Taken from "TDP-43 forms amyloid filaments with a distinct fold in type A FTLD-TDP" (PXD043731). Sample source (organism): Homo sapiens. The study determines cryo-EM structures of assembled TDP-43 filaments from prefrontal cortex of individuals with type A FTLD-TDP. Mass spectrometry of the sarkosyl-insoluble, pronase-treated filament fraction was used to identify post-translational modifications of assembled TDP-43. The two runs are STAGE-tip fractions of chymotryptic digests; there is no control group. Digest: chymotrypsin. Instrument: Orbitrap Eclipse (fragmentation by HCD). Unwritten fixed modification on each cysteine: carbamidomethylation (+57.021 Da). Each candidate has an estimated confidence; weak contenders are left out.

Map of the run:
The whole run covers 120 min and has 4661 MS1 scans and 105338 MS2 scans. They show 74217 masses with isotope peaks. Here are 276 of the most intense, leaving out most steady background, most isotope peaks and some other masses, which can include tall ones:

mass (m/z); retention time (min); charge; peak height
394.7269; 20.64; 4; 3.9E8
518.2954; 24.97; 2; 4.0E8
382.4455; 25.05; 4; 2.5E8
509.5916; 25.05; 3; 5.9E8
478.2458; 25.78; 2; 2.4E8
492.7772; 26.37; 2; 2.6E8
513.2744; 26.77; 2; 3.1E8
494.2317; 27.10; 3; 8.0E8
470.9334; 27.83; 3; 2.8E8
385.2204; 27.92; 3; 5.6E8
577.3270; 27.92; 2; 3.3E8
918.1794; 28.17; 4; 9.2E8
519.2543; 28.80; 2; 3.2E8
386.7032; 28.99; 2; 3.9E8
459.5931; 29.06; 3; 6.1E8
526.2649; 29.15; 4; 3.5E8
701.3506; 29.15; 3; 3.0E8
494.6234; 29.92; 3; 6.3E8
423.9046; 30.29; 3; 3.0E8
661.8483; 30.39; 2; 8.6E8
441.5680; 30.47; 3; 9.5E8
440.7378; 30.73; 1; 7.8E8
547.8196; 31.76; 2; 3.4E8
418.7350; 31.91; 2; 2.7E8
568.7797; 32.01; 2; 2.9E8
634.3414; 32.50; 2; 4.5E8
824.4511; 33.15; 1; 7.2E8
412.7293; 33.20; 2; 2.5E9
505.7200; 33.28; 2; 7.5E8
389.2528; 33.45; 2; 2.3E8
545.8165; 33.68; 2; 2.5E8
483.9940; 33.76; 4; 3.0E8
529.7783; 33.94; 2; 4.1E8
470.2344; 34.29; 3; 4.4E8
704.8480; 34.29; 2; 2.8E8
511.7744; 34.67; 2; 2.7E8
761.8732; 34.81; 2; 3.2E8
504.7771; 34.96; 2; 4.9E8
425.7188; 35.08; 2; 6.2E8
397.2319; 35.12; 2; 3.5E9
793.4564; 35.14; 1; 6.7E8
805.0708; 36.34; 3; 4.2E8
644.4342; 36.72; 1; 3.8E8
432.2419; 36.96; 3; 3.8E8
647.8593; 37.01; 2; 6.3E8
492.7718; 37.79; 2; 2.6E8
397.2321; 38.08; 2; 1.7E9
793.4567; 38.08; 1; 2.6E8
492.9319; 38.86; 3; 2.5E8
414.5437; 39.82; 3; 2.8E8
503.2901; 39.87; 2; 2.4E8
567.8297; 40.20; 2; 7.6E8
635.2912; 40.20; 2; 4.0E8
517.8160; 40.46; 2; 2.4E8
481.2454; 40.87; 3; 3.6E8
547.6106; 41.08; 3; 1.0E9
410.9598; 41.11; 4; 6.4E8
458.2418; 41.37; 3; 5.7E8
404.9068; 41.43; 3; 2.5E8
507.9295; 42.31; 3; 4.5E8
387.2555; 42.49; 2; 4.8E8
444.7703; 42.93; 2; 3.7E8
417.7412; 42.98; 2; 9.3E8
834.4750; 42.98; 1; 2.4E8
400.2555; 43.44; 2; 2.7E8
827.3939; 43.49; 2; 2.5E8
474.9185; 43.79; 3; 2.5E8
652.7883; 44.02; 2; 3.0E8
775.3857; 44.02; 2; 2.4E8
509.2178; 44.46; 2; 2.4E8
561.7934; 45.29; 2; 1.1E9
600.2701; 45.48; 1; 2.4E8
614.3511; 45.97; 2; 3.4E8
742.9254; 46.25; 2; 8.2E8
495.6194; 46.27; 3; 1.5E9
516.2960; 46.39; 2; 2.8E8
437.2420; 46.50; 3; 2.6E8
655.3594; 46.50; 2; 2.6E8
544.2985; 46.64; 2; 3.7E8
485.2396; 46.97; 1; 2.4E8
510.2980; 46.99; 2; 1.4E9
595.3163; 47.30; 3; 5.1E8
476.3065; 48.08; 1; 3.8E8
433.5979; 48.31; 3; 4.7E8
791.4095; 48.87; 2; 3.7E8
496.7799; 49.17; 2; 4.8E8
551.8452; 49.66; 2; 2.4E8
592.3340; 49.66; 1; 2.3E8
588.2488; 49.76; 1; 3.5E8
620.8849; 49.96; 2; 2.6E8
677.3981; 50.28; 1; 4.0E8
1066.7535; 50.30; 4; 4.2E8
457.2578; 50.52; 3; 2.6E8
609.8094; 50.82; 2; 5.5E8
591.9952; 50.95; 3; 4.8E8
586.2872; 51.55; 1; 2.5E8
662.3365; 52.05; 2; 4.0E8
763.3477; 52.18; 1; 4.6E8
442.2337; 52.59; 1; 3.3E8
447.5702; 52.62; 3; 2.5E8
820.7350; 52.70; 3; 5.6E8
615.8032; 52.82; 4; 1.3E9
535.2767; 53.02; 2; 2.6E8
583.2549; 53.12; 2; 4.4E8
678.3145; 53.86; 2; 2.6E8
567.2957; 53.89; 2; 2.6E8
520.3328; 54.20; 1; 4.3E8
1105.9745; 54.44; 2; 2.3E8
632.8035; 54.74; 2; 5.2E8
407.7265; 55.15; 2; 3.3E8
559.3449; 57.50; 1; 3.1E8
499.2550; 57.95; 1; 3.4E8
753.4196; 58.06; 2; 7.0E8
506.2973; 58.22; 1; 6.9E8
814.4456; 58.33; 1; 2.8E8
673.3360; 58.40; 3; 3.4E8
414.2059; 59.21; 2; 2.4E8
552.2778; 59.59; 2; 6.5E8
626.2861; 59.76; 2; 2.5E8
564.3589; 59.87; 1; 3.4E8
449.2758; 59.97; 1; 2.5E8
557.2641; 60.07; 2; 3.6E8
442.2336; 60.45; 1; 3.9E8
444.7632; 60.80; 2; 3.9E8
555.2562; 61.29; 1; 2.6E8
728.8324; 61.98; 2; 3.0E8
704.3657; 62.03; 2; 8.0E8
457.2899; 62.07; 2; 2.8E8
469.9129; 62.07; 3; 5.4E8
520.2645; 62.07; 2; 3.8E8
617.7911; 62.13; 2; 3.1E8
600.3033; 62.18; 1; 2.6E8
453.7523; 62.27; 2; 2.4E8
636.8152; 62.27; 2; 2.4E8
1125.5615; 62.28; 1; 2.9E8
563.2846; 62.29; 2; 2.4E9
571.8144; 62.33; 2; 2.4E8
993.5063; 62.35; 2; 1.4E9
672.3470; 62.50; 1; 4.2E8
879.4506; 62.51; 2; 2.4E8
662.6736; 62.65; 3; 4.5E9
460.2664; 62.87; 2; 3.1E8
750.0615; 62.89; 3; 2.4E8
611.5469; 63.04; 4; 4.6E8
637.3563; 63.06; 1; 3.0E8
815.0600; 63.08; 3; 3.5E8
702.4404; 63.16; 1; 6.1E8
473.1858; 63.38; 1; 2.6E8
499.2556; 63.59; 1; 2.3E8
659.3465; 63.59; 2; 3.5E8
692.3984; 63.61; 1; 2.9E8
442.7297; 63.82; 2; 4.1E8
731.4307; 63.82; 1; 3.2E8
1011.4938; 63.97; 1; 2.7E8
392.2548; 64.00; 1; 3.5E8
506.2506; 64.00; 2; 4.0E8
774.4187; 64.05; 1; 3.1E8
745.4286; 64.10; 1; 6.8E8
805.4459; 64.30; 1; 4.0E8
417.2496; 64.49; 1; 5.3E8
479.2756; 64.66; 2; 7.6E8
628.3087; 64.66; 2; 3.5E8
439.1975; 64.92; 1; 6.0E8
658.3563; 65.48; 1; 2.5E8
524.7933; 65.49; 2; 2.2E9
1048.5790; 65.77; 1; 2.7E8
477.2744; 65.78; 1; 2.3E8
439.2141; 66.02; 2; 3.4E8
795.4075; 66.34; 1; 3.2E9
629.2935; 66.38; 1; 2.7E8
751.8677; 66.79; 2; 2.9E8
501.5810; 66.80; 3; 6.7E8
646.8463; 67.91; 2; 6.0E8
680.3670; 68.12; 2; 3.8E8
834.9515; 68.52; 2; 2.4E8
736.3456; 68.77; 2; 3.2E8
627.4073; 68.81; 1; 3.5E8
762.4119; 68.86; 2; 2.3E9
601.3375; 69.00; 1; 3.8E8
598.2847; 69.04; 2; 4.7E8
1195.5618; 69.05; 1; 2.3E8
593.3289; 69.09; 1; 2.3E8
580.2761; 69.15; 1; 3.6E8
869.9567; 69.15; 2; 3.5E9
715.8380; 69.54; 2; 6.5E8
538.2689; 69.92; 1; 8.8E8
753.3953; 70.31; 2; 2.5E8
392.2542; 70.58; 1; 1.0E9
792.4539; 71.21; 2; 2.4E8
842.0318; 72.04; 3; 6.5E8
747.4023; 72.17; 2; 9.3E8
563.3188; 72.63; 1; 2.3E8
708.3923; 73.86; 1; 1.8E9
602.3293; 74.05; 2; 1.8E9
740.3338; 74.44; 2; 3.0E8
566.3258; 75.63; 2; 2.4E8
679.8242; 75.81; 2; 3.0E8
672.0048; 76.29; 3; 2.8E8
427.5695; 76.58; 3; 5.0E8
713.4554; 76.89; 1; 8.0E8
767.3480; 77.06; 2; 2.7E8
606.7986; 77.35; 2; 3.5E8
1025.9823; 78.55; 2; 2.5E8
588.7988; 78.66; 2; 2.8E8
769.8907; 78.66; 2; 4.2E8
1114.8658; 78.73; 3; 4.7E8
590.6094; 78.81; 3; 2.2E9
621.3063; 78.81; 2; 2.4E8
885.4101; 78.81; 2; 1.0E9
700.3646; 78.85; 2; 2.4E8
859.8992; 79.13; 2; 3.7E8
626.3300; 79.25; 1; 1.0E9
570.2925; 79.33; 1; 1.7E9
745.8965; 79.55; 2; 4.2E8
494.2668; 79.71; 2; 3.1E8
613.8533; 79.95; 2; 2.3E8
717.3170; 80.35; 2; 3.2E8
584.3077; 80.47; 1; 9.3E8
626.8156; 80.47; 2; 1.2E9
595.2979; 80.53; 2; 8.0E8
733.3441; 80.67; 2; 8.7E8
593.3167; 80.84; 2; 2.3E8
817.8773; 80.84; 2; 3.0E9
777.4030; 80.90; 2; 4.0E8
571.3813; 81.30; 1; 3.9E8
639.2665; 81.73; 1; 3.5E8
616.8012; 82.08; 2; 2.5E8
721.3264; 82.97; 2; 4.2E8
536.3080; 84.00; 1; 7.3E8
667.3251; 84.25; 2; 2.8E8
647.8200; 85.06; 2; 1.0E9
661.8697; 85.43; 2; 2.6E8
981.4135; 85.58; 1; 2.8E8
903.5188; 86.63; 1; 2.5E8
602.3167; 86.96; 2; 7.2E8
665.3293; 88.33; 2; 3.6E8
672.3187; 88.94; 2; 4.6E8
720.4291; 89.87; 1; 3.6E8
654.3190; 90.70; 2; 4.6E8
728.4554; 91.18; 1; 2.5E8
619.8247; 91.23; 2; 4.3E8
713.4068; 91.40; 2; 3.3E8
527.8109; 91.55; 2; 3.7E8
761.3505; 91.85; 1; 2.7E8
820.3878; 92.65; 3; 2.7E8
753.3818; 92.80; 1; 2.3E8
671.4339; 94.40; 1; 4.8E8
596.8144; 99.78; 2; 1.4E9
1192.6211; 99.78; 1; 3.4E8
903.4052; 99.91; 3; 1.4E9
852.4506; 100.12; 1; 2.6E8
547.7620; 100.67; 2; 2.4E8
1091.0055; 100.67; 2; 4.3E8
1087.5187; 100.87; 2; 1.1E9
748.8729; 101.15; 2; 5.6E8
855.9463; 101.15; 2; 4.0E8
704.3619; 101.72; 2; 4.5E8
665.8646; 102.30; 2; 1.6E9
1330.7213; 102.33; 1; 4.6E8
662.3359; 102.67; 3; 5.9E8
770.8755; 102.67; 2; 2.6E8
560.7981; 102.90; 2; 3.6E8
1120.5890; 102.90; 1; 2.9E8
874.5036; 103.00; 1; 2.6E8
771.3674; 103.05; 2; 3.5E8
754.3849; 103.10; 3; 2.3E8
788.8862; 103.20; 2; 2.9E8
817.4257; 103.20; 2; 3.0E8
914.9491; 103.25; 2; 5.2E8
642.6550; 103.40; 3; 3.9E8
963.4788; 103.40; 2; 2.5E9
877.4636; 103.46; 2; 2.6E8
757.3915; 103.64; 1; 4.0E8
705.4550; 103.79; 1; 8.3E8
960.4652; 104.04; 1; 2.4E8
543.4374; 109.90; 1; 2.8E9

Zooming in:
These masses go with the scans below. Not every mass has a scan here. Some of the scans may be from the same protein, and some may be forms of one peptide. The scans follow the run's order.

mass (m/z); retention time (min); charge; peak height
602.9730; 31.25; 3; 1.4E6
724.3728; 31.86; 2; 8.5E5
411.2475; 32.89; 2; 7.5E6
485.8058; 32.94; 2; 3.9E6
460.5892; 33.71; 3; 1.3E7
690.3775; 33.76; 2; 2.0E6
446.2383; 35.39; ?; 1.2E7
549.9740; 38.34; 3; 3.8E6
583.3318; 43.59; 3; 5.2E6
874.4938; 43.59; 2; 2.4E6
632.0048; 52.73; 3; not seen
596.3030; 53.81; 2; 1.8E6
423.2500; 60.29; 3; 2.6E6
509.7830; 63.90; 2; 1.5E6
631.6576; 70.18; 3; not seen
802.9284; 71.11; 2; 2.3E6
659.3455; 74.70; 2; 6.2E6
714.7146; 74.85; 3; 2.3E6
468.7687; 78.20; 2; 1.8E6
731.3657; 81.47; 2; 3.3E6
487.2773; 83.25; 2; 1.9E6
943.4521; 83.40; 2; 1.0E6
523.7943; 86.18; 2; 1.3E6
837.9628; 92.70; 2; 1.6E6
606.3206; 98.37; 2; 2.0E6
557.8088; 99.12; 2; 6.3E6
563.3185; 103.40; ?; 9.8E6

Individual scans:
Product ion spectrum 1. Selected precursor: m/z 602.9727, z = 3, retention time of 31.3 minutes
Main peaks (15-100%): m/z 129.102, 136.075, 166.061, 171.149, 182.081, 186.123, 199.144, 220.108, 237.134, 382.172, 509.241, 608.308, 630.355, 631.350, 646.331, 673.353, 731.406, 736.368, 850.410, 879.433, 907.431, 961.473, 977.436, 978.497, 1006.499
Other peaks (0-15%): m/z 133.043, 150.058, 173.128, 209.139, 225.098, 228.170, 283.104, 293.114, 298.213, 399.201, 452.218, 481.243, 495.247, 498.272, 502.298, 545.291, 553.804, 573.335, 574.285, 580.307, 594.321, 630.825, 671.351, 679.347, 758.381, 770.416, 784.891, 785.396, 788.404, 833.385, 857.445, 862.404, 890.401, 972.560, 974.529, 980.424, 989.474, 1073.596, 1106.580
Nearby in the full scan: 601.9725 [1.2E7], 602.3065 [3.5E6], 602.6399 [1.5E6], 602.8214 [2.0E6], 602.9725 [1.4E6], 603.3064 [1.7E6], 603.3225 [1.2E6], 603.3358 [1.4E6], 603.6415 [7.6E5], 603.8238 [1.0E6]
Identified fragments: 502.298 = y5+, 573.335 = y6+, 630.355 = y7+, 731.406 = y8+, 974.529 = y11+, 574.285 = b6+, 673.353 = b7+, 833.385 = b8+, 977.436 = b10+, 129.102 = y1-H2O+, 608.308 = y13-H2O++, 133.043 = imm C(cam)
Candidates:
1) TGTKDAVCSGVTGAANVAK, probability 0.90
Source protein: Perilipin-4 (PLIN4, Q96Q06)

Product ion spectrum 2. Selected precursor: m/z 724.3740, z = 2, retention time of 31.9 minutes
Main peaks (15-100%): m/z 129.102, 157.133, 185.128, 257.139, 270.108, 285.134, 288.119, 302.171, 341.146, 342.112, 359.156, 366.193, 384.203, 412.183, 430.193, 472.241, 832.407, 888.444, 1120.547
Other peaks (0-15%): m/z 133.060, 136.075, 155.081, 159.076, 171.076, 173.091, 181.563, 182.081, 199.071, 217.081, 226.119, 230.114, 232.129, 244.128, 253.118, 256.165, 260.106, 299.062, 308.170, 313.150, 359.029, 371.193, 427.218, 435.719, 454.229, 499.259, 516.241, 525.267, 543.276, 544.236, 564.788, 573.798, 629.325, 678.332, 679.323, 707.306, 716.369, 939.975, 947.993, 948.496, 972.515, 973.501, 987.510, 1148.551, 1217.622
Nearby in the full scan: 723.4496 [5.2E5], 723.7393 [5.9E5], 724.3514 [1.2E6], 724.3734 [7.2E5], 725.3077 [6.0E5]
Identified fragments: 133.060 = y1+, 232.129 = y2+, 629.325 = b7+, 888.444 = b10+, 987.510 = b11+, 543.276 = y6-NH3+, 435.719 = b10-H2O++
Candidates:
1) SGAKDAVTTGVTGAVN, probability 0.80
Source protein: Perilipin-4 (PLIN4, Q96Q06), if the peptide is right

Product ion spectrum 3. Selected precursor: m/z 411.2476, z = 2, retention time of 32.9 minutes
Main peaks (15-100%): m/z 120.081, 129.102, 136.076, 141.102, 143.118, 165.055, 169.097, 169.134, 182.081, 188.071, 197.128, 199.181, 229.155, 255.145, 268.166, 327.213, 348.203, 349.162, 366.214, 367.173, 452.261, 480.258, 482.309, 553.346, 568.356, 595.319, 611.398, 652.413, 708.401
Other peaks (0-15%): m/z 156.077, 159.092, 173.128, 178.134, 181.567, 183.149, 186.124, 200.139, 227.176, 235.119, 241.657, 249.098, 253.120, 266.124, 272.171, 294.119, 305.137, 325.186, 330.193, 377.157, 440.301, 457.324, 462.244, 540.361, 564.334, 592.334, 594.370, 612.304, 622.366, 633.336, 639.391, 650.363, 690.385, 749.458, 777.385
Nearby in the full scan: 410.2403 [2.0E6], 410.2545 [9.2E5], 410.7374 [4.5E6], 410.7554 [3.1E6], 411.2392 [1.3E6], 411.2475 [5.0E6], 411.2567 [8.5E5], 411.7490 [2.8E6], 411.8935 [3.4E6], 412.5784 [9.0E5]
Identified fragments: 229.155 = y2+, 366.214 = y3+, 595.319 = y5+, 708.401 = y6+, 227.176 = b2+, 690.385 = b6+, 348.203 = y3-H2O+, 199.181 = a2+, 349.162 = int. TQH-H2O, 367.173 = int. TQH, 480.258 = int. ITQH
Candidates:
1) IITQHPL, probability 0.80
Source protein: Receptor-type tyrosine-protein phosphatase zeta (PTPRZ1, P23471) (or a close relative), if the peptide is right

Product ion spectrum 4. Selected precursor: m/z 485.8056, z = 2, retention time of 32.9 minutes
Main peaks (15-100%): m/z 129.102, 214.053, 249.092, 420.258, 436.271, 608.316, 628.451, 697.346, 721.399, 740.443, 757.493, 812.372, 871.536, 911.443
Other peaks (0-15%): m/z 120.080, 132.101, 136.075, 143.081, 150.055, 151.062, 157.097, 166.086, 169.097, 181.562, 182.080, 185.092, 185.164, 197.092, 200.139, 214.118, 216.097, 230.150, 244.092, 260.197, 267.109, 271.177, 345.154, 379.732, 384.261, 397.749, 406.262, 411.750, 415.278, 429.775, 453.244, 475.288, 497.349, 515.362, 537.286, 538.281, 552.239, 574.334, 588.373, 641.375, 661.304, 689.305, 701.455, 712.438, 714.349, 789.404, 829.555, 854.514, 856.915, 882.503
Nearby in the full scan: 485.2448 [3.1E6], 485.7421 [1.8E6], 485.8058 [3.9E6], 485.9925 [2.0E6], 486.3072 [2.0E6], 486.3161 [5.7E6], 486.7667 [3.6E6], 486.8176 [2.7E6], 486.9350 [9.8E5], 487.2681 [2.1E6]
Identified fragments: 132.101 = y1+, 515.362 = y4+, 628.451 = y5+, 757.493 = y6+, 871.536 = y7+, 436.271 = y7++, 214.118 = b2+, 740.443 = b6+, 420.258 = b7++, 854.514 = y7-NH3+, 197.092 = b2-NH3+
Candidates:
1) VNEIRKVL, probability 0.99
Source protein: Guanine nucleotide exchange factor DBS (MCF2L, O15068)

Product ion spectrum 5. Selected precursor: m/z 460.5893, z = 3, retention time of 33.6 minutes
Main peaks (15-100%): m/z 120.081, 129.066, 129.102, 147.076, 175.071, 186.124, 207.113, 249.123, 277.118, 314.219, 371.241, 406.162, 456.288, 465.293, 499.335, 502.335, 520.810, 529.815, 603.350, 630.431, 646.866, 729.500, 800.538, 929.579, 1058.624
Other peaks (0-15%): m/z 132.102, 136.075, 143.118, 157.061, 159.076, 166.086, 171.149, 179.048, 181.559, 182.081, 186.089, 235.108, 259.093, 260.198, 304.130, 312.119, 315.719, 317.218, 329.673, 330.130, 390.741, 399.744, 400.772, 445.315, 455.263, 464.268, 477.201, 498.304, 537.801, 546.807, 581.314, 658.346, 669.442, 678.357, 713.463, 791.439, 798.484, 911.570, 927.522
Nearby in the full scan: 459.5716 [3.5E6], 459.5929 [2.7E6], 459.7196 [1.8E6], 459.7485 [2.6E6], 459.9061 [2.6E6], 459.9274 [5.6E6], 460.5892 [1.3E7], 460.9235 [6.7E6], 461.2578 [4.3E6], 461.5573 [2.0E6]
Identified fragments: 132.102 = y1+, 260.198 = y2+, 317.218 = y3+, 445.315 = y4+, 502.335 = y5+, 630.431 = y6+, 315.719 = y6++, 729.500 = y7+, 800.538 = y8+, 400.772 = y8++, 929.579 = y9+, 465.293 = y9++, 1058.624 = y10+, 529.815 = y10++, 603.350 = y11++, 646.866 = y12++, 175.071 = b2+, 911.570 = y9-H2O+, 456.288 = y9-H2O++, 520.810 = y10-H2O++, 157.061 = b2-H2O+, 304.130 = b3-H2O+, 147.076 = a2+, 186.124 = int. KG, 207.113 = int. SF-CO, 235.108 = int. SF, 249.123 = int. FE-CO, 259.093 = int. EE, 277.118 = int. FE, 312.119 = int. EEA-H2O, 314.219 = int. KGK, 330.130 = int. EEA, 371.241 = int. KGKG, 406.162 = int. FEE, 477.201 = int. FEEA, 120.081 = imm F
Candidates:
1) SSFEEAVKGKGKL, probability 0.99
Source protein: Receptor-type tyrosine-protein phosphatase zeta (PTPRZ1, P23471)

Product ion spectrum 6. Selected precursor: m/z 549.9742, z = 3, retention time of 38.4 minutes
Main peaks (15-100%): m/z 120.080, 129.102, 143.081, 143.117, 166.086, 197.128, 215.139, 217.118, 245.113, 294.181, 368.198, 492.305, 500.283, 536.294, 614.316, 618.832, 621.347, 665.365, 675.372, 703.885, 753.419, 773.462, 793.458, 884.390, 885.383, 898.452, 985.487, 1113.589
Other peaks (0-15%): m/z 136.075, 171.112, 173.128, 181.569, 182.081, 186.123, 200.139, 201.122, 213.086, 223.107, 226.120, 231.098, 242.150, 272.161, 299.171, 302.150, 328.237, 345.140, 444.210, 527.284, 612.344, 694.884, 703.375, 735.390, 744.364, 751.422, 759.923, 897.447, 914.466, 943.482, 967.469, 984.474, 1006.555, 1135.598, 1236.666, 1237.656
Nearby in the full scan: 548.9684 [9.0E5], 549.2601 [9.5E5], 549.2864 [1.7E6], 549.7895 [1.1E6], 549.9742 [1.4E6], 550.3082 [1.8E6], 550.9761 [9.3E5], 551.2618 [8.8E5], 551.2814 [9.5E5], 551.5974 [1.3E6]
Identified fragments: 166.086 = y1+, 294.181 = y2+, 665.365 = y6+, 793.458 = y7+, 1135.598 = y10+, 1236.666 = y11+, 618.832 = y11++, 675.372 = y12++, 703.885 = y13++, 753.419 = y14++, 143.081 = b2+, 242.150 = b3+, 299.171 = b4+, 694.884 = y13-H2O++, 272.161 = int. GIT, 328.237 = int. AKK, 345.140 = int. TEN, 444.210 = int. TENV, 120.080 = imm F
Candidates:
1) AAVGITENVKGDAKKF, probability 0.99
Source protein: Guanine nucleotide exchange factor DBS (MCF2L, O15068)

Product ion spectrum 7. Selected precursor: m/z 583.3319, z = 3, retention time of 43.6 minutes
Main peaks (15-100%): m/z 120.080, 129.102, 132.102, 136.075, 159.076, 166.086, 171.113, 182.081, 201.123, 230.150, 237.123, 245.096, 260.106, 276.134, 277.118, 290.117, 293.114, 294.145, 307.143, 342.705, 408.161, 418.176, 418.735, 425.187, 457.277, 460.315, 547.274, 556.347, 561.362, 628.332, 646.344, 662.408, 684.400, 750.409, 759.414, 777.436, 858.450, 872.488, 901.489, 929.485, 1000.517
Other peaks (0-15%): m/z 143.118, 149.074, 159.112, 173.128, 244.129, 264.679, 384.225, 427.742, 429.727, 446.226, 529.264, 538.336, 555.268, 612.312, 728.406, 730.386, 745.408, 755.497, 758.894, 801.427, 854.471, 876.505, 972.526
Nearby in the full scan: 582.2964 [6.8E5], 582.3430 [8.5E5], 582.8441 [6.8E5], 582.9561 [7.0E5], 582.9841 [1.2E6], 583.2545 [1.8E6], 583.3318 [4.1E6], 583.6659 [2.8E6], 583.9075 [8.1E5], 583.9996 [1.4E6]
Identified fragments: 132.102 = y1+, 460.315 = y4+, 561.362 = y5+, 662.408 = y6+, 777.436 = y7+, 876.505 = y8+, 171.113 = b2+, 457.277 = b5+, 556.347 = b6+, 684.400 = b7+, 342.705 = b7++, 872.488 = b9+, 759.414 = b15++, 538.336 = b6-H2O+, 384.225 = b8-H2O++, 854.471 = b9-H2O+, 427.742 = b9-H2O++, 750.409 = b15-H2O++, 143.118 = a2+, 446.226 = int. DTTK
Candidates:
1) VAKGTVQTSVDTTKTVL, probability 0.99
Source protein: Perilipin-4 (PLIN4, Q96Q06)

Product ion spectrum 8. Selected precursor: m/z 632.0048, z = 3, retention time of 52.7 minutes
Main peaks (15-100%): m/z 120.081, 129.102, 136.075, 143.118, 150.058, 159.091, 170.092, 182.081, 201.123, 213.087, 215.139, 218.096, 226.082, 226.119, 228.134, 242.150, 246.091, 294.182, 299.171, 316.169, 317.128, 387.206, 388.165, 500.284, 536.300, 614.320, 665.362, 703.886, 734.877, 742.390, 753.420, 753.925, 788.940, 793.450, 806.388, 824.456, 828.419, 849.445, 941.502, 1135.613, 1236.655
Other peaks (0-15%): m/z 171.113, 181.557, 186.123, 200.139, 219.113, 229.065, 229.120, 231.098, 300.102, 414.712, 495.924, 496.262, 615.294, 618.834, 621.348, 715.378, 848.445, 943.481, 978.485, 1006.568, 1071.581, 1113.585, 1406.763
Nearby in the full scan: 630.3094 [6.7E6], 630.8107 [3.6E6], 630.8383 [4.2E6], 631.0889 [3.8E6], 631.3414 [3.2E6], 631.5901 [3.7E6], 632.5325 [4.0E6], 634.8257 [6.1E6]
Identified fragments: 294.182 = y2+, 665.362 = y6+, 793.450 = y7+, 1006.568 = y9+, 1135.613 = y10+, 1236.655 = y11+, 618.834 = y11++, 1406.763 = y13+, 703.886 = y13++, 753.420 = y14++, 788.940 = y15++, 824.456 = y16++, 246.091 = b2+, 317.128 = b3+, 388.165 = b4+, 229.065 = b2-NH3+, 300.102 = b3-NH3+, 218.096 = a2+, 228.134 = int. AVG, 242.150 = int. AAV, 299.171 = int. AAVG, 120.081 = imm F, 753.925 = y14++ isotope
Candidates:
1) NMAAVGITENVKGDAKKF selected as M+1, probability 0.99
Source protein: Guanine nucleotide exchange factor DBS (MCF2L, O15068)

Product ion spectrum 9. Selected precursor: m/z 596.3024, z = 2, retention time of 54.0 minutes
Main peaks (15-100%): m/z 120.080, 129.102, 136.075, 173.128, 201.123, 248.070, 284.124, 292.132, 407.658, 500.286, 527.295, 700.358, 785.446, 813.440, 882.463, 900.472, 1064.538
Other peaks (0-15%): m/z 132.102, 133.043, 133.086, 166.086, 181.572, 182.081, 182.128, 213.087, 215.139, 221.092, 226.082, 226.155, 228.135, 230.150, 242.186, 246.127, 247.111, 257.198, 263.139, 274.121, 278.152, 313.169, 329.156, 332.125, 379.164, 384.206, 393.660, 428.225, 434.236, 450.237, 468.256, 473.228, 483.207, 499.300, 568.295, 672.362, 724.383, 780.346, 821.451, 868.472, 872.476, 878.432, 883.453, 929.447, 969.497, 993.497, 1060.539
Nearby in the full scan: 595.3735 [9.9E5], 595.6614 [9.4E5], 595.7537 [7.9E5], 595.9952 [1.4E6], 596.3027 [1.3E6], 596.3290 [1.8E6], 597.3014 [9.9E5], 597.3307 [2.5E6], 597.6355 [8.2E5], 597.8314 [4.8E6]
Identified fragments: 132.102 = y1+, 292.132 = y2+, 379.164 = y3+, 473.228 = b4+, 700.358 = b7+, 813.440 = b8+, 900.472 = b9+, 274.121 = y2-H2O+, 882.463 = b9-H2O+, 883.453 = b9-NH3+, 672.362 = a7+, 785.446 = a8+, 872.476 = a9+, 228.135 = int. VGA, 133.043 = imm C(cam)
Candidates:
1) MGQRVGAISCL, probability 0.99
Source protein: Regulatory-associated protein of mTOR (RPTOR, Q8N122)

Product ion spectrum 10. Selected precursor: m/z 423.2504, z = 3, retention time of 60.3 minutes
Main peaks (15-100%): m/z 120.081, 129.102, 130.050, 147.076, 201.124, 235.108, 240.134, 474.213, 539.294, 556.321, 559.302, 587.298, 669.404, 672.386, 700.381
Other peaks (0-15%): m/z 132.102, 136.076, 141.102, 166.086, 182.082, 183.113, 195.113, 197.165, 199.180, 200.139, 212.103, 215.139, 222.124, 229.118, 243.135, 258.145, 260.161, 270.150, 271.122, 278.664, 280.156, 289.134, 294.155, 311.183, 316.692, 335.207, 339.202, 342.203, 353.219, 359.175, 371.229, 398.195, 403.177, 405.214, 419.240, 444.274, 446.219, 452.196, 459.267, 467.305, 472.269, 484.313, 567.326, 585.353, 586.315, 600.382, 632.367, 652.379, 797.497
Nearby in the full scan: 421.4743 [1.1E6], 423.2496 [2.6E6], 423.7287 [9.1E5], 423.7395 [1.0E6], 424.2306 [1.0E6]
Identified fragments: 459.267 = y4+, 556.321 = y5+, 278.664 = y5++, 669.404 = y6+, 335.207 = y6++, 797.497 = y7+, 229.118 = b2+, 342.203 = b3+, 539.294 = y5-NH3+, 270.150 = y5-NH3++, 652.379 = y6-NH3+, 201.124 = a2+, 311.183 = int. PGR, 353.219 = int. IEK-H2O, 371.229 = int. IEK, 484.313 = int. LIEK
Candidates:
1) DLIEKIPGRLN, probability 0.99
Source protein: Regulatory-associated protein of mTOR (RPTOR, Q8N122)

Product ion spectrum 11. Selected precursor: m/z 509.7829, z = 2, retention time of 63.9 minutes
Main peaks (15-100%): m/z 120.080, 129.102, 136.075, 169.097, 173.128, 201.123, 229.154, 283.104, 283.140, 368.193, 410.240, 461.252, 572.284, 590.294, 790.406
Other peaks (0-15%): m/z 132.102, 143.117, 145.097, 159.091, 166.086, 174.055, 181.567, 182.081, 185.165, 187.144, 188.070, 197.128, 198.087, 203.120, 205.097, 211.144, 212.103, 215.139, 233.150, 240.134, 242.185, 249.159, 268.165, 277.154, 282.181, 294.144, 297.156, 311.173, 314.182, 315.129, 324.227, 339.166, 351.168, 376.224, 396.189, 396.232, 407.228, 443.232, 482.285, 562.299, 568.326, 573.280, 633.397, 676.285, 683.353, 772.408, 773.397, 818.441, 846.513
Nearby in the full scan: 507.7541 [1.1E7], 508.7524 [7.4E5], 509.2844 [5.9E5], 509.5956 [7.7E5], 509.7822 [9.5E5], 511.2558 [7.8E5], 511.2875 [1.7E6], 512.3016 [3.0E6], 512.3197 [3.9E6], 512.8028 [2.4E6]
Identified fragments: 132.102 = y1+, 229.154 = y2+, 376.224 = y3+, 818.441 = y7+, 201.123 = b2+, 790.406 = b7+, 211.144 = y2-H2O+, 173.128 = a2+, 314.182 = int. GQK, 315.129 = int. EGQ, 461.252 = int. GQKF, 120.080 = imm F
Candidates:
1) SLEGQKFPL, probability 0.80
Source protein: Receptor-type tyrosine-protein phosphatase zeta (PTPRZ1, P23471), if the peptide is right

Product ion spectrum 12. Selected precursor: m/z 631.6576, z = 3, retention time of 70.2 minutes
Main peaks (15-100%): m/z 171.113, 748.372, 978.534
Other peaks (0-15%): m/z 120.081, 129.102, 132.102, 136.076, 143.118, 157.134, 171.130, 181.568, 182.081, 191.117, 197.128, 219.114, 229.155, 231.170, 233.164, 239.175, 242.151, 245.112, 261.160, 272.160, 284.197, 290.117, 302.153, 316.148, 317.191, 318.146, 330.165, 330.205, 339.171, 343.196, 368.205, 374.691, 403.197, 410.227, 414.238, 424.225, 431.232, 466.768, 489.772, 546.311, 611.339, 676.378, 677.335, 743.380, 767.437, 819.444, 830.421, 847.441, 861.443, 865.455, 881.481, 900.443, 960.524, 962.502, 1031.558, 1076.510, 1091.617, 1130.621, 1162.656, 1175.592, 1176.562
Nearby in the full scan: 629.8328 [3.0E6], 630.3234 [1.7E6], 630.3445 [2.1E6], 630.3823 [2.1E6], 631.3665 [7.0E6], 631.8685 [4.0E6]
Identified fragments: 132.102 = y1+, 677.335 = y6+, 748.372 = y7+, 847.441 = y8+, 960.524 = y9+, 171.113 = y2-H2O+, 830.421 = y8-NH3+, 136.076 = imm Y
Candidates:
1) PNMSYVLQIVAICTNGL, probability 0.70
Source protein: Receptor-type tyrosine-protein phosphatase zeta (PTPRZ1, P23471), if the peptide is right

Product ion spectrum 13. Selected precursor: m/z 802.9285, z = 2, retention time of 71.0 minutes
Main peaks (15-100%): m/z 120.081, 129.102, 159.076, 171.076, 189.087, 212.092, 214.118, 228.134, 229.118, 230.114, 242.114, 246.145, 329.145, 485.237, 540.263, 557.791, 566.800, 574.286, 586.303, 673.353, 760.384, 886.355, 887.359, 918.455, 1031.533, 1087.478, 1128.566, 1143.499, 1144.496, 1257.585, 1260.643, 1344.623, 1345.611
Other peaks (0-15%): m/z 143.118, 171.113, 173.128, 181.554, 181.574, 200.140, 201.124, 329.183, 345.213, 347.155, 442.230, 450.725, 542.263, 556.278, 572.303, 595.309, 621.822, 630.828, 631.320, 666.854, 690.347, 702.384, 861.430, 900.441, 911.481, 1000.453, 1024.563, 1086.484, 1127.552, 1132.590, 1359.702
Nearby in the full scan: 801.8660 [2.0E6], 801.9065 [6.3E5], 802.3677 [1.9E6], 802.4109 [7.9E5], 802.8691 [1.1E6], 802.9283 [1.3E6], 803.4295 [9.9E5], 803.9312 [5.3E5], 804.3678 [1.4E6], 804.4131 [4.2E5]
Identified fragments: 246.145 = y2+, 345.213 = y3+, 159.076 = b2+, 574.286 = b6+, 673.353 = b7+, 760.384 = b8+, 861.430 = b9+, 918.455 = b10+, 1031.533 = b11+, 1132.590 = b12+, 566.800 = b12++, 595.309 = b13++, 1260.643 = b14+, 630.828 = b14++, 1359.702 = b15+, 228.134 = y2-H2O+, 229.118 = y2-NH3+, 242.114 = b3-H2O+, 485.237 = b5-H2O+, 556.278 = b6-H2O+, 900.441 = b10-H2O+, 450.725 = b10-H2O++, 557.791 = b12-H2O++, 586.303 = b13-H2O++, 621.822 = b14-H2O++, 143.118 = int. AV-CO, 171.076 = int. ST-H2O, 171.113 = int. AV, 189.087 = int. ST, 214.118 = int. VN, 230.114 = int. TGA, 329.183 = int. GLTG
Candidates:
1) TGTKDAVSTGLTGAVNL, probability 0.99
Source protein: Perilipin-4 (PLIN4, Q96Q06)

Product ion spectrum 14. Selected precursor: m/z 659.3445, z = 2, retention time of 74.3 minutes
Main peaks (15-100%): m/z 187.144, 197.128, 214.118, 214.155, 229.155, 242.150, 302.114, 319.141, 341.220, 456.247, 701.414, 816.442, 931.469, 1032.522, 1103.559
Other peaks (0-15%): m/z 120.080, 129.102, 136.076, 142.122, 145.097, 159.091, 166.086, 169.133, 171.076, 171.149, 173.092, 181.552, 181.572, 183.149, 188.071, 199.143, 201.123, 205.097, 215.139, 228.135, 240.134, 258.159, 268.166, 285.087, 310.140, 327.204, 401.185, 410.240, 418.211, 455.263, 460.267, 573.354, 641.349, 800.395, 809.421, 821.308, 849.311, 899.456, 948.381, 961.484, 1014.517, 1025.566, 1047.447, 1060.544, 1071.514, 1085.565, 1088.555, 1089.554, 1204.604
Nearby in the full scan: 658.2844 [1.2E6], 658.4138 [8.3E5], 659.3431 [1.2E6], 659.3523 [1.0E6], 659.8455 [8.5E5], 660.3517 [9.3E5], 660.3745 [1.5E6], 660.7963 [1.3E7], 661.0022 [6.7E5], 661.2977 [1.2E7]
Identified fragments: 205.097 = y1+, 460.267 = y3+, 573.354 = y4+, 701.414 = y6+, 816.442 = y7+, 931.469 = y8+, 1032.522 = y9+, 1103.559 = y10+, 1204.604 = y11+, 215.139 = b2+, 1014.517 = b10+, 1085.565 = y10-H2O+, 197.128 = b2-H2O+, 268.166 = b3-H2O+, 187.144 = a2+, 242.150 = int. GAI, 159.091 = imm W
Candidates:
1) LTATDDGAIRVW, probability 0.99
Source protein: Regulatory-associated protein of mTOR (RPTOR, Q8N122)

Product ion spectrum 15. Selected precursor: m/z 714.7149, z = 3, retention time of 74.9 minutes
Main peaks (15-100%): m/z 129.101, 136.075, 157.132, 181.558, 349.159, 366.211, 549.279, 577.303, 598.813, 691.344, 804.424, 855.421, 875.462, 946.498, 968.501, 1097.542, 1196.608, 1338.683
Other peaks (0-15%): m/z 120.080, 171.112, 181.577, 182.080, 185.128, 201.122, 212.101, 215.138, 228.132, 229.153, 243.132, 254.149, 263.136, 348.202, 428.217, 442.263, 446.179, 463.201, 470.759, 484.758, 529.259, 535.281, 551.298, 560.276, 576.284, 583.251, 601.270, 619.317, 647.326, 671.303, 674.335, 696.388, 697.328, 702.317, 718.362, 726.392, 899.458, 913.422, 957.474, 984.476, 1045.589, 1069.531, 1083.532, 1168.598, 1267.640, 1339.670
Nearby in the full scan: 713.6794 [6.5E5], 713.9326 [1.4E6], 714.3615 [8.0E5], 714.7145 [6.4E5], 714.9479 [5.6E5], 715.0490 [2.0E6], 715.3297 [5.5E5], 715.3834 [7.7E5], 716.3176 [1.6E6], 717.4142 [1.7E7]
Identified fragments: 229.153 = y2+, 366.211 = y3+, 577.303 = y5+, 691.344 = y6+, 804.424 = y7+, 875.462 = y8+, 946.498 = y9+, 1045.589 = y10+, 185.128 = b2+, 726.392 = b6+, 855.421 = b7+, 428.217 = b7++, 968.501 = b8+, 484.758 = b8++, 1097.542 = b9+, 549.279 = b9++, 1196.608 = b10+, 598.813 = b10++, 1267.640 = b11+, 1338.683 = b12+, 957.474 = b17++, 560.276 = y5-NH3+, 674.335 = y6-NH3+, 157.132 = a2+, 171.112 = int. VA, 212.101 = int. NP, 215.138 = int. EL-CO, 228.132 = int. IN, 243.132 = int. EL, 349.159 = int. PNH, 463.201 = int. NPNH
Candidates:
1) ALQREQELEVAAINPNHPL, probability 0.99
Source protein: Regulatory-associated protein of mTOR (RPTOR, Q8N122)

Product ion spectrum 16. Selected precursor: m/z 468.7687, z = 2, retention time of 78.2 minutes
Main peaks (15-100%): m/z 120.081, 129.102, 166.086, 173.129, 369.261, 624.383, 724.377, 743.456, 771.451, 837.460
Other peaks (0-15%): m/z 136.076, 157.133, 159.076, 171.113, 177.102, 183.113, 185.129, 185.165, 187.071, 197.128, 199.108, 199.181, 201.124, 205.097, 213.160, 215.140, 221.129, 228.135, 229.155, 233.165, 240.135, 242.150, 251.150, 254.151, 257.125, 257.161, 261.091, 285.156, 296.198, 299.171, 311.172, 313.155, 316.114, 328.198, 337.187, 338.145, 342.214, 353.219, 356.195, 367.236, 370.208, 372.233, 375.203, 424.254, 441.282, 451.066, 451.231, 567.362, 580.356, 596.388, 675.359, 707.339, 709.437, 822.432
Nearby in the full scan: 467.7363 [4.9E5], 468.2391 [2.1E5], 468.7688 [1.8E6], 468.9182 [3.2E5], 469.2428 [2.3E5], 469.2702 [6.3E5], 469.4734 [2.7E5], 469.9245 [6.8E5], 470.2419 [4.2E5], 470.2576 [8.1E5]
Identified fragments: 166.086 = y1+, 313.155 = y2+, 724.377 = y6+, 837.460 = y7+, 213.160 = b2+, 369.261 = b3+, 567.362 = b5+, 624.383 = b6+, 771.451 = b7+, 185.165 = a2+, 596.388 = a6+, 743.456 = a7+, 159.076 = int. TG, 171.113 = int. PT-CO, 177.102 = int. GF-CO, 199.108 = int. PT, 205.097 = int. GF, 120.081 = imm F
Candidates:
1) VLRPTGFF, probability 0.99
Source protein: Guanine nucleotide exchange factor DBS (MCF2L, O15068)

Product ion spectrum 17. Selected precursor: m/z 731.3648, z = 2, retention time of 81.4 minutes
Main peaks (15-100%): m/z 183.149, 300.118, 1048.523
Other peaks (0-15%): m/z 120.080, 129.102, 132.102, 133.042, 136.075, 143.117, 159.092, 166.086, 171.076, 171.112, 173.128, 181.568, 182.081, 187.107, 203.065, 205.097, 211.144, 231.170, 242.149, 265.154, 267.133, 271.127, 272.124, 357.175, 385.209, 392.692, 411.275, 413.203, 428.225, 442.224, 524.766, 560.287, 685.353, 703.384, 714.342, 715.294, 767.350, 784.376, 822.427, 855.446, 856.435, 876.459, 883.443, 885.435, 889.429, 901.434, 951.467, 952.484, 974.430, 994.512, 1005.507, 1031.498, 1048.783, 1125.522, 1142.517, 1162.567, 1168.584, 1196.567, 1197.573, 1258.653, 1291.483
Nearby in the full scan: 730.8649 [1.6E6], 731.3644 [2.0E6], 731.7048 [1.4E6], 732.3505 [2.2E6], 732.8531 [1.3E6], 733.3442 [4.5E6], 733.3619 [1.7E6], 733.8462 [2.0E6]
Identified fragments: 166.086 = y1+, 265.154 = y2+, 822.427 = y7+, 951.467 = y8+, 1048.523 = y9+, 524.766 = y9++, 1258.653 = y11+, 203.065 = b2+, 300.118 = b3+, 413.203 = b4+, 1125.522 = b10+, 1196.567 = b11+, 1031.498 = y9-NH3+, 876.459 = b8-H2O+, 272.124 = a3+, 385.209 = a4+, 143.117 = int. AV-CO, 171.112 = int. AV, 183.149 = int. PI-CO, 211.144 = int. PI, 242.149 = int. AAV, 120.080 = imm F, 133.042 = imm C(cam), 1197.573 = b11+ isotope
Candidates:
1) SDPIPEVRCAAVF selected as M+1, probability 0.99
Source protein: Regulatory-associated protein of mTOR (RPTOR, Q8N122)

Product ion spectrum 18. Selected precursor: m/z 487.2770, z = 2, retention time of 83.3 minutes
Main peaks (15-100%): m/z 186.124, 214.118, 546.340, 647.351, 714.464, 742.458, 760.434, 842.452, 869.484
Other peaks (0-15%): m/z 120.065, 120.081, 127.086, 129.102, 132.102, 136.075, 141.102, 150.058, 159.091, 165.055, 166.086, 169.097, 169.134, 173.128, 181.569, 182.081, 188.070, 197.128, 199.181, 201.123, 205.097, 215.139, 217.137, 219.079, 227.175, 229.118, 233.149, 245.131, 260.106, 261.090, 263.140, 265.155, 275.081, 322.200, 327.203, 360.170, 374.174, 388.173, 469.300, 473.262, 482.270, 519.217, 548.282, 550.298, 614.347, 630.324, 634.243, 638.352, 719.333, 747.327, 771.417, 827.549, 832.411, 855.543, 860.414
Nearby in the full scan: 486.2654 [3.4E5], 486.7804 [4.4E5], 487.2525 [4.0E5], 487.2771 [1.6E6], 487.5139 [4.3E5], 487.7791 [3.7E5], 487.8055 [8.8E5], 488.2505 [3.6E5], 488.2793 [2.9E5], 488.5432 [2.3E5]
Identified fragments: 166.086 = y1+, 550.298 = y4+, 647.351 = y5+, 760.434 = y6+, 214.118 = b2+, 327.203 = b3+, 630.324 = y5-NH3+, 186.124 = a2+, 201.123 = int. DL-CO, 229.118 = int. DL, 482.270 = int. LPRD, 120.081 = imm F
Candidates:
1) NVLPRDLF, probability 0.85
2) NVIPPHTPV, probability 0.10
The evidence is split between these peptides.
Source protein: Regulatory-associated protein of mTOR (RPTOR, Q8N122)

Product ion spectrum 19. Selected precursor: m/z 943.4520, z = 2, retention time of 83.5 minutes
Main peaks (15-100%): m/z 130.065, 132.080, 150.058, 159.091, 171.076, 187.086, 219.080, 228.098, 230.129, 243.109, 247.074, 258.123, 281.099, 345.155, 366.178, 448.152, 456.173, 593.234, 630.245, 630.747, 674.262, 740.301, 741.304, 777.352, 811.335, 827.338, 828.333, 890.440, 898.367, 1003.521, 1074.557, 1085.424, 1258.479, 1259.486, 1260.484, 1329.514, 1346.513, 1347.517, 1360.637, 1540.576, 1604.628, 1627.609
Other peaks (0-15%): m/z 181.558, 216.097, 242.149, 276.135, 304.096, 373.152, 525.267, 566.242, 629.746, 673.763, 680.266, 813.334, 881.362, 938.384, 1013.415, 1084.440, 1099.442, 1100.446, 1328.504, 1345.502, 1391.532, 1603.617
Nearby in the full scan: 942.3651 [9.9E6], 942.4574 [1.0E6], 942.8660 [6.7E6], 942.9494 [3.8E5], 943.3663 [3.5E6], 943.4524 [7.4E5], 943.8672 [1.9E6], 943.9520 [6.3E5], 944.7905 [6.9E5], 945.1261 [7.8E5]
Identified fragments: 811.335 = y7+, 366.178 = b3+, 777.352 = b7+, 890.440 = b8+, 1003.521 = b9+, 1074.557 = b10+, 276.135 = y2-H2O+, 1360.637 = b13-H2O+
Candidates:
1) DIHPQADLIACGSVNQF selected as M+1, probability 0.90
Source protein: Regulatory-associated protein of mTOR (RPTOR, Q8N122)

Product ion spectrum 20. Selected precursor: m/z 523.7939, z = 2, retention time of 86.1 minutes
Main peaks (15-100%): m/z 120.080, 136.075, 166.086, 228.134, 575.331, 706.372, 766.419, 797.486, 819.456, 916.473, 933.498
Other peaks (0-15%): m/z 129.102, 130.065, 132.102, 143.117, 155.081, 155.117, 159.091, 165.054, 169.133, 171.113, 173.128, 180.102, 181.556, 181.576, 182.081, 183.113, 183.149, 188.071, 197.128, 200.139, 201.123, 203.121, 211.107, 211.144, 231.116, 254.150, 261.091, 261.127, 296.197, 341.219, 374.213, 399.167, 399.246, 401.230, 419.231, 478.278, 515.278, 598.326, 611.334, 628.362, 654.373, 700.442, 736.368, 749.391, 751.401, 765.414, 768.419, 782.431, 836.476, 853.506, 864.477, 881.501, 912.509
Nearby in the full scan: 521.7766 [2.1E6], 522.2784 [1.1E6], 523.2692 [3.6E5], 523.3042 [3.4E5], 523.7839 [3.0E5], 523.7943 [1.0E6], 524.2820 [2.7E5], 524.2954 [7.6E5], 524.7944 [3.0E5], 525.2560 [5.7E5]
Identified fragments: 166.086 = y1+, 419.231 = y4+, 575.331 = y5+, 706.372 = y6+, 819.456 = y7+, 933.498 = y8+, 228.134 = b2+, 341.219 = b3+, 628.362 = b5+, 782.431 = b7+, 881.501 = b8+, 916.473 = y8-NH3+, 211.107 = b2-NH3+, 611.334 = b5-NH3+, 765.414 = b7-NH3+, 864.477 = b8-NH3+, 200.139 = a2+, 853.506 = a8+, 515.278 = parent-NH3++, 155.081 = int. PG, 254.150 = int. PGV, 120.080 = imm F
Candidates:
1) INLMRPGVF, probability 0.99
Source protein: Receptor-type tyrosine-protein phosphatase zeta (PTPRZ1, P23471) (or a close relative)

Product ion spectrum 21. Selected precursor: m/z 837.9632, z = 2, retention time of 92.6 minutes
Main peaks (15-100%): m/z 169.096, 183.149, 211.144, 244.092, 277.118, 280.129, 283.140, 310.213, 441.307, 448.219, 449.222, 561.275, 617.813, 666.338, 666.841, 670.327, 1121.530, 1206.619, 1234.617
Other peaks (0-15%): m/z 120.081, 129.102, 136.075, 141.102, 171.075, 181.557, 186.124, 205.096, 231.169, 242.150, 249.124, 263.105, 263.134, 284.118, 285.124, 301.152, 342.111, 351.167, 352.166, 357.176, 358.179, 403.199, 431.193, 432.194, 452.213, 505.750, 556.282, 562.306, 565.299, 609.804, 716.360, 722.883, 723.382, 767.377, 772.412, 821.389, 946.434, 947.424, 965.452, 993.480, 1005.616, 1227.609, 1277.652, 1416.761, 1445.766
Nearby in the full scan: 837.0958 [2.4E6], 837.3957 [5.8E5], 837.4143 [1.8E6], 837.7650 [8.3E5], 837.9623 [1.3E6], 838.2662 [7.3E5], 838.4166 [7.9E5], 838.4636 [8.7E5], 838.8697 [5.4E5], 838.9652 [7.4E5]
Identified fragments: 231.169 = y2+, 441.307 = y4+, 556.282 = b5+, 670.327 = b6+, 767.377 = b7+, 993.480 = b9+, 1121.530 = b10+, 561.275 = b10++, 1234.617 = b11+, 617.813 = b11++, 666.338 = b12++, 722.883 = b13++, 772.412 = b14++, 129.102 = a2+, 1206.619 = a11+, 310.213 = int. PIV, 452.213 = int. PPEQ, 565.299 = int. PPEQL, 666.841 = b12++ isotope, 723.382 = b13++ isotope
Candidates:
1) GVENRNPPEQLPIVL, probability 0.99
Source protein: Regulatory-associated protein of mTOR (RPTOR, Q8N122)

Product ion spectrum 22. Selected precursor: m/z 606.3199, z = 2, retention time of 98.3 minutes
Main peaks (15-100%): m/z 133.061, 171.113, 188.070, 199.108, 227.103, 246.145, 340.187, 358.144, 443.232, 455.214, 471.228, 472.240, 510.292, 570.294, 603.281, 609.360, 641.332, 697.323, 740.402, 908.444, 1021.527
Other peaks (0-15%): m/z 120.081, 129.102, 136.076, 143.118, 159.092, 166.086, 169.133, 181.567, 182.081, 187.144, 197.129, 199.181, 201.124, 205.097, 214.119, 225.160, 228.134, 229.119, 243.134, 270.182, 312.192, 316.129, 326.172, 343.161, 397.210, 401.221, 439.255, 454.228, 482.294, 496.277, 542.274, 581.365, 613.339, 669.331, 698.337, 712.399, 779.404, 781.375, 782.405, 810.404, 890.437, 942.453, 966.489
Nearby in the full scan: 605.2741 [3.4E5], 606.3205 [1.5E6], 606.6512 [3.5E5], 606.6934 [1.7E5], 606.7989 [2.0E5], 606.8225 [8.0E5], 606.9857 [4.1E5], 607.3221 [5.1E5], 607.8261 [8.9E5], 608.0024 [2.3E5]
Identified fragments: 133.061 = y1+, 246.145 = y2+, 472.240 = y4+, 603.281 = y5+, 942.453 = y8+, 171.113 = b2+, 270.182 = b3+, 496.277 = b5+, 609.360 = b6+, 740.402 = b7+, 966.489 = b9+, 228.134 = y2-H2O+, 229.119 = y2-NH3+, 454.228 = y4-H2O+, 455.214 = y4-NH3+, 143.118 = a2+, 581.365 = a6+, 326.172 = int. VPE, 340.187 = int. PEI, 358.144 = int. MPE, 397.210 = int. AVPE, 439.255 = int. VPEI, 471.228 = int. PEIM, 697.323 = int. PEIMPE
Candidates:
1) VAVPEIMPELN, probability 0.99
Source protein: Large ribosomal subunit protein uL1m (MRPL1, Q9BYD6)

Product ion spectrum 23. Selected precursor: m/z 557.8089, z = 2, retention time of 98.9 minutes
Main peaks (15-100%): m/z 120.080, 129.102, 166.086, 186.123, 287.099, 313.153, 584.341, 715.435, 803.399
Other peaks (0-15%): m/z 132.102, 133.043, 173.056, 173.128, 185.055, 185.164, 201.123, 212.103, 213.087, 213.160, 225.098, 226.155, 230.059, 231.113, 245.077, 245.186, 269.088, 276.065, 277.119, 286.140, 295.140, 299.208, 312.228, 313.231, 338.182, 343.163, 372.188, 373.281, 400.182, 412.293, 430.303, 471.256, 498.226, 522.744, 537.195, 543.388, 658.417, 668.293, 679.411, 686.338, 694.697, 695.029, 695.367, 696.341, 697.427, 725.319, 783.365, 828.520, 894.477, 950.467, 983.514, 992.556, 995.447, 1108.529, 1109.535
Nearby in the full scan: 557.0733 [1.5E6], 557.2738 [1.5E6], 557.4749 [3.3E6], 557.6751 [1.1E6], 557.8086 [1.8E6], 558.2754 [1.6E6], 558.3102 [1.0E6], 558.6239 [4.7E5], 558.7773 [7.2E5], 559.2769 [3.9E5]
Identified fragments: 132.102 = y1+, 245.186 = y2+, 373.281 = y3+, 430.303 = y4+, 543.388 = y5+, 658.417 = y6+, 715.435 = y7+, 828.520 = y8+, 173.056 = b2+, 287.099 = b3+, 400.182 = b4+, 983.514 = b10+, 412.293 = y4-H2O+, 697.427 = y7-H2O+, 269.088 = b3-H2O+, 668.293 = b7-NH3+, 372.188 = a4+, 286.140 = int. LGD, 299.208 = int. LGK, 343.163 = int. GDLG
Candidates:
1) DGNLGDLGKLL, probability 0.99
Source protein: Guanine nucleotide exchange factor DBS (MCF2L, O15068)

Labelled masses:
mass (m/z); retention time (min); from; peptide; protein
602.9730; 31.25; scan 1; TGTKDAVCSGVTGAANVAK; PLIN4
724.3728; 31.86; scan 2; SGAKDAVTTGVTGAVN (uncertain); PLIN4, if the peptide is right
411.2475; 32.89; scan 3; IITQHPL (uncertain); PTPRZ1 (or a close relative), if the peptide is right
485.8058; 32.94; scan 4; VNEIRKVL; MCF2L
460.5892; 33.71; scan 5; SSFEEAVKGKGKL; PTPRZ1
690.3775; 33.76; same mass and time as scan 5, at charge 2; SSFEEAVKGKGKL; PTPRZ1
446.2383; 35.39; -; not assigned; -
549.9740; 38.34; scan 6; AAVGITENVKGDAKKF; MCF2L
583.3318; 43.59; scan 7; VAKGTVQTSVDTTKTVL; PLIN4
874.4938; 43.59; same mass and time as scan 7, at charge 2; VAKGTVQTSVDTTKTVL; PLIN4
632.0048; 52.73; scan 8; NMAAVGITENVKGDAKKF selected as M+1; MCF2L
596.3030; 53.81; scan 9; MGQRVGAISCL; RPTOR
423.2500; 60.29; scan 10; DLIEKIPGRLN; RPTOR
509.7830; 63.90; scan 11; SLEGQKFPL (uncertain); PTPRZ1, if the peptide is right
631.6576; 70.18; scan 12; PNMSYVLQIVAICTNGL (uncertain); PTPRZ1, if the peptide is right
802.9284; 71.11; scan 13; TGTKDAVSTGLTGAVNL; PLIN4
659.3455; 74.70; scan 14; LTATDDGAIRVW; RPTOR
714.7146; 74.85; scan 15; ALQREQELEVAAINPNHPL; RPTOR
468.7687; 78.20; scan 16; VLRPTGFF; MCF2L
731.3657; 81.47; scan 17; SDPIPEVRCAAVF selected as M+1; RPTOR
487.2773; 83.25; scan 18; NVLPRDLF; RPTOR
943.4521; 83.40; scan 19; DIHPQADLIACGSVNQF selected as M+1; RPTOR
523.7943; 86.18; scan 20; INLMRPGVF; PTPRZ1 (or a close relative)
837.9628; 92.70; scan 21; GVENRNPPEQLPIVL; RPTOR
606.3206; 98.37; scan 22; VAVPEIMPELN; MRPL1
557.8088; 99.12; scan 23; DGNLGDLGKLL; MCF2L
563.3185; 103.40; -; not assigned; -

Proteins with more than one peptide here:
- Scans 1, 7 and 13: 3 peptides of Perilipin-4 (PLIN4, Q96Q06). These scans cover residues 710-726, 793-811 and 892-908 of its 1371 residues. Scan 2 may belong here too.
- Scans 4, 6, 8, 16 and 23: 5 peptides of Guanine nucleotide exchange factor DBS (MCF2L, O15068). These scans cover residues 165-172, 821-831, 895-912 and 937-944 of its 1137 residues.
- Scans 5 and 20: 2 peptides of Receptor-type tyrosine-protein phosphatase zeta (PTPRZ1, P23471). These scans cover residues 164-176 and 2258-2266 of its 2315 residues. 1 of the peptides could also come from a close relative. Scans 3, 11 and 12 may belong here too.
- Scans 9, 10, 14, 15, 17, 18, 19 and 21: 8 peptides of Regulatory-associated protein of mTOR (RPTOR, Q8N122). These scans cover residues 210-228, 293-303, 326-333, 423-437, 609-621, 1085-1096, 1260-1276 and 1297-1307 of its 1335 residues.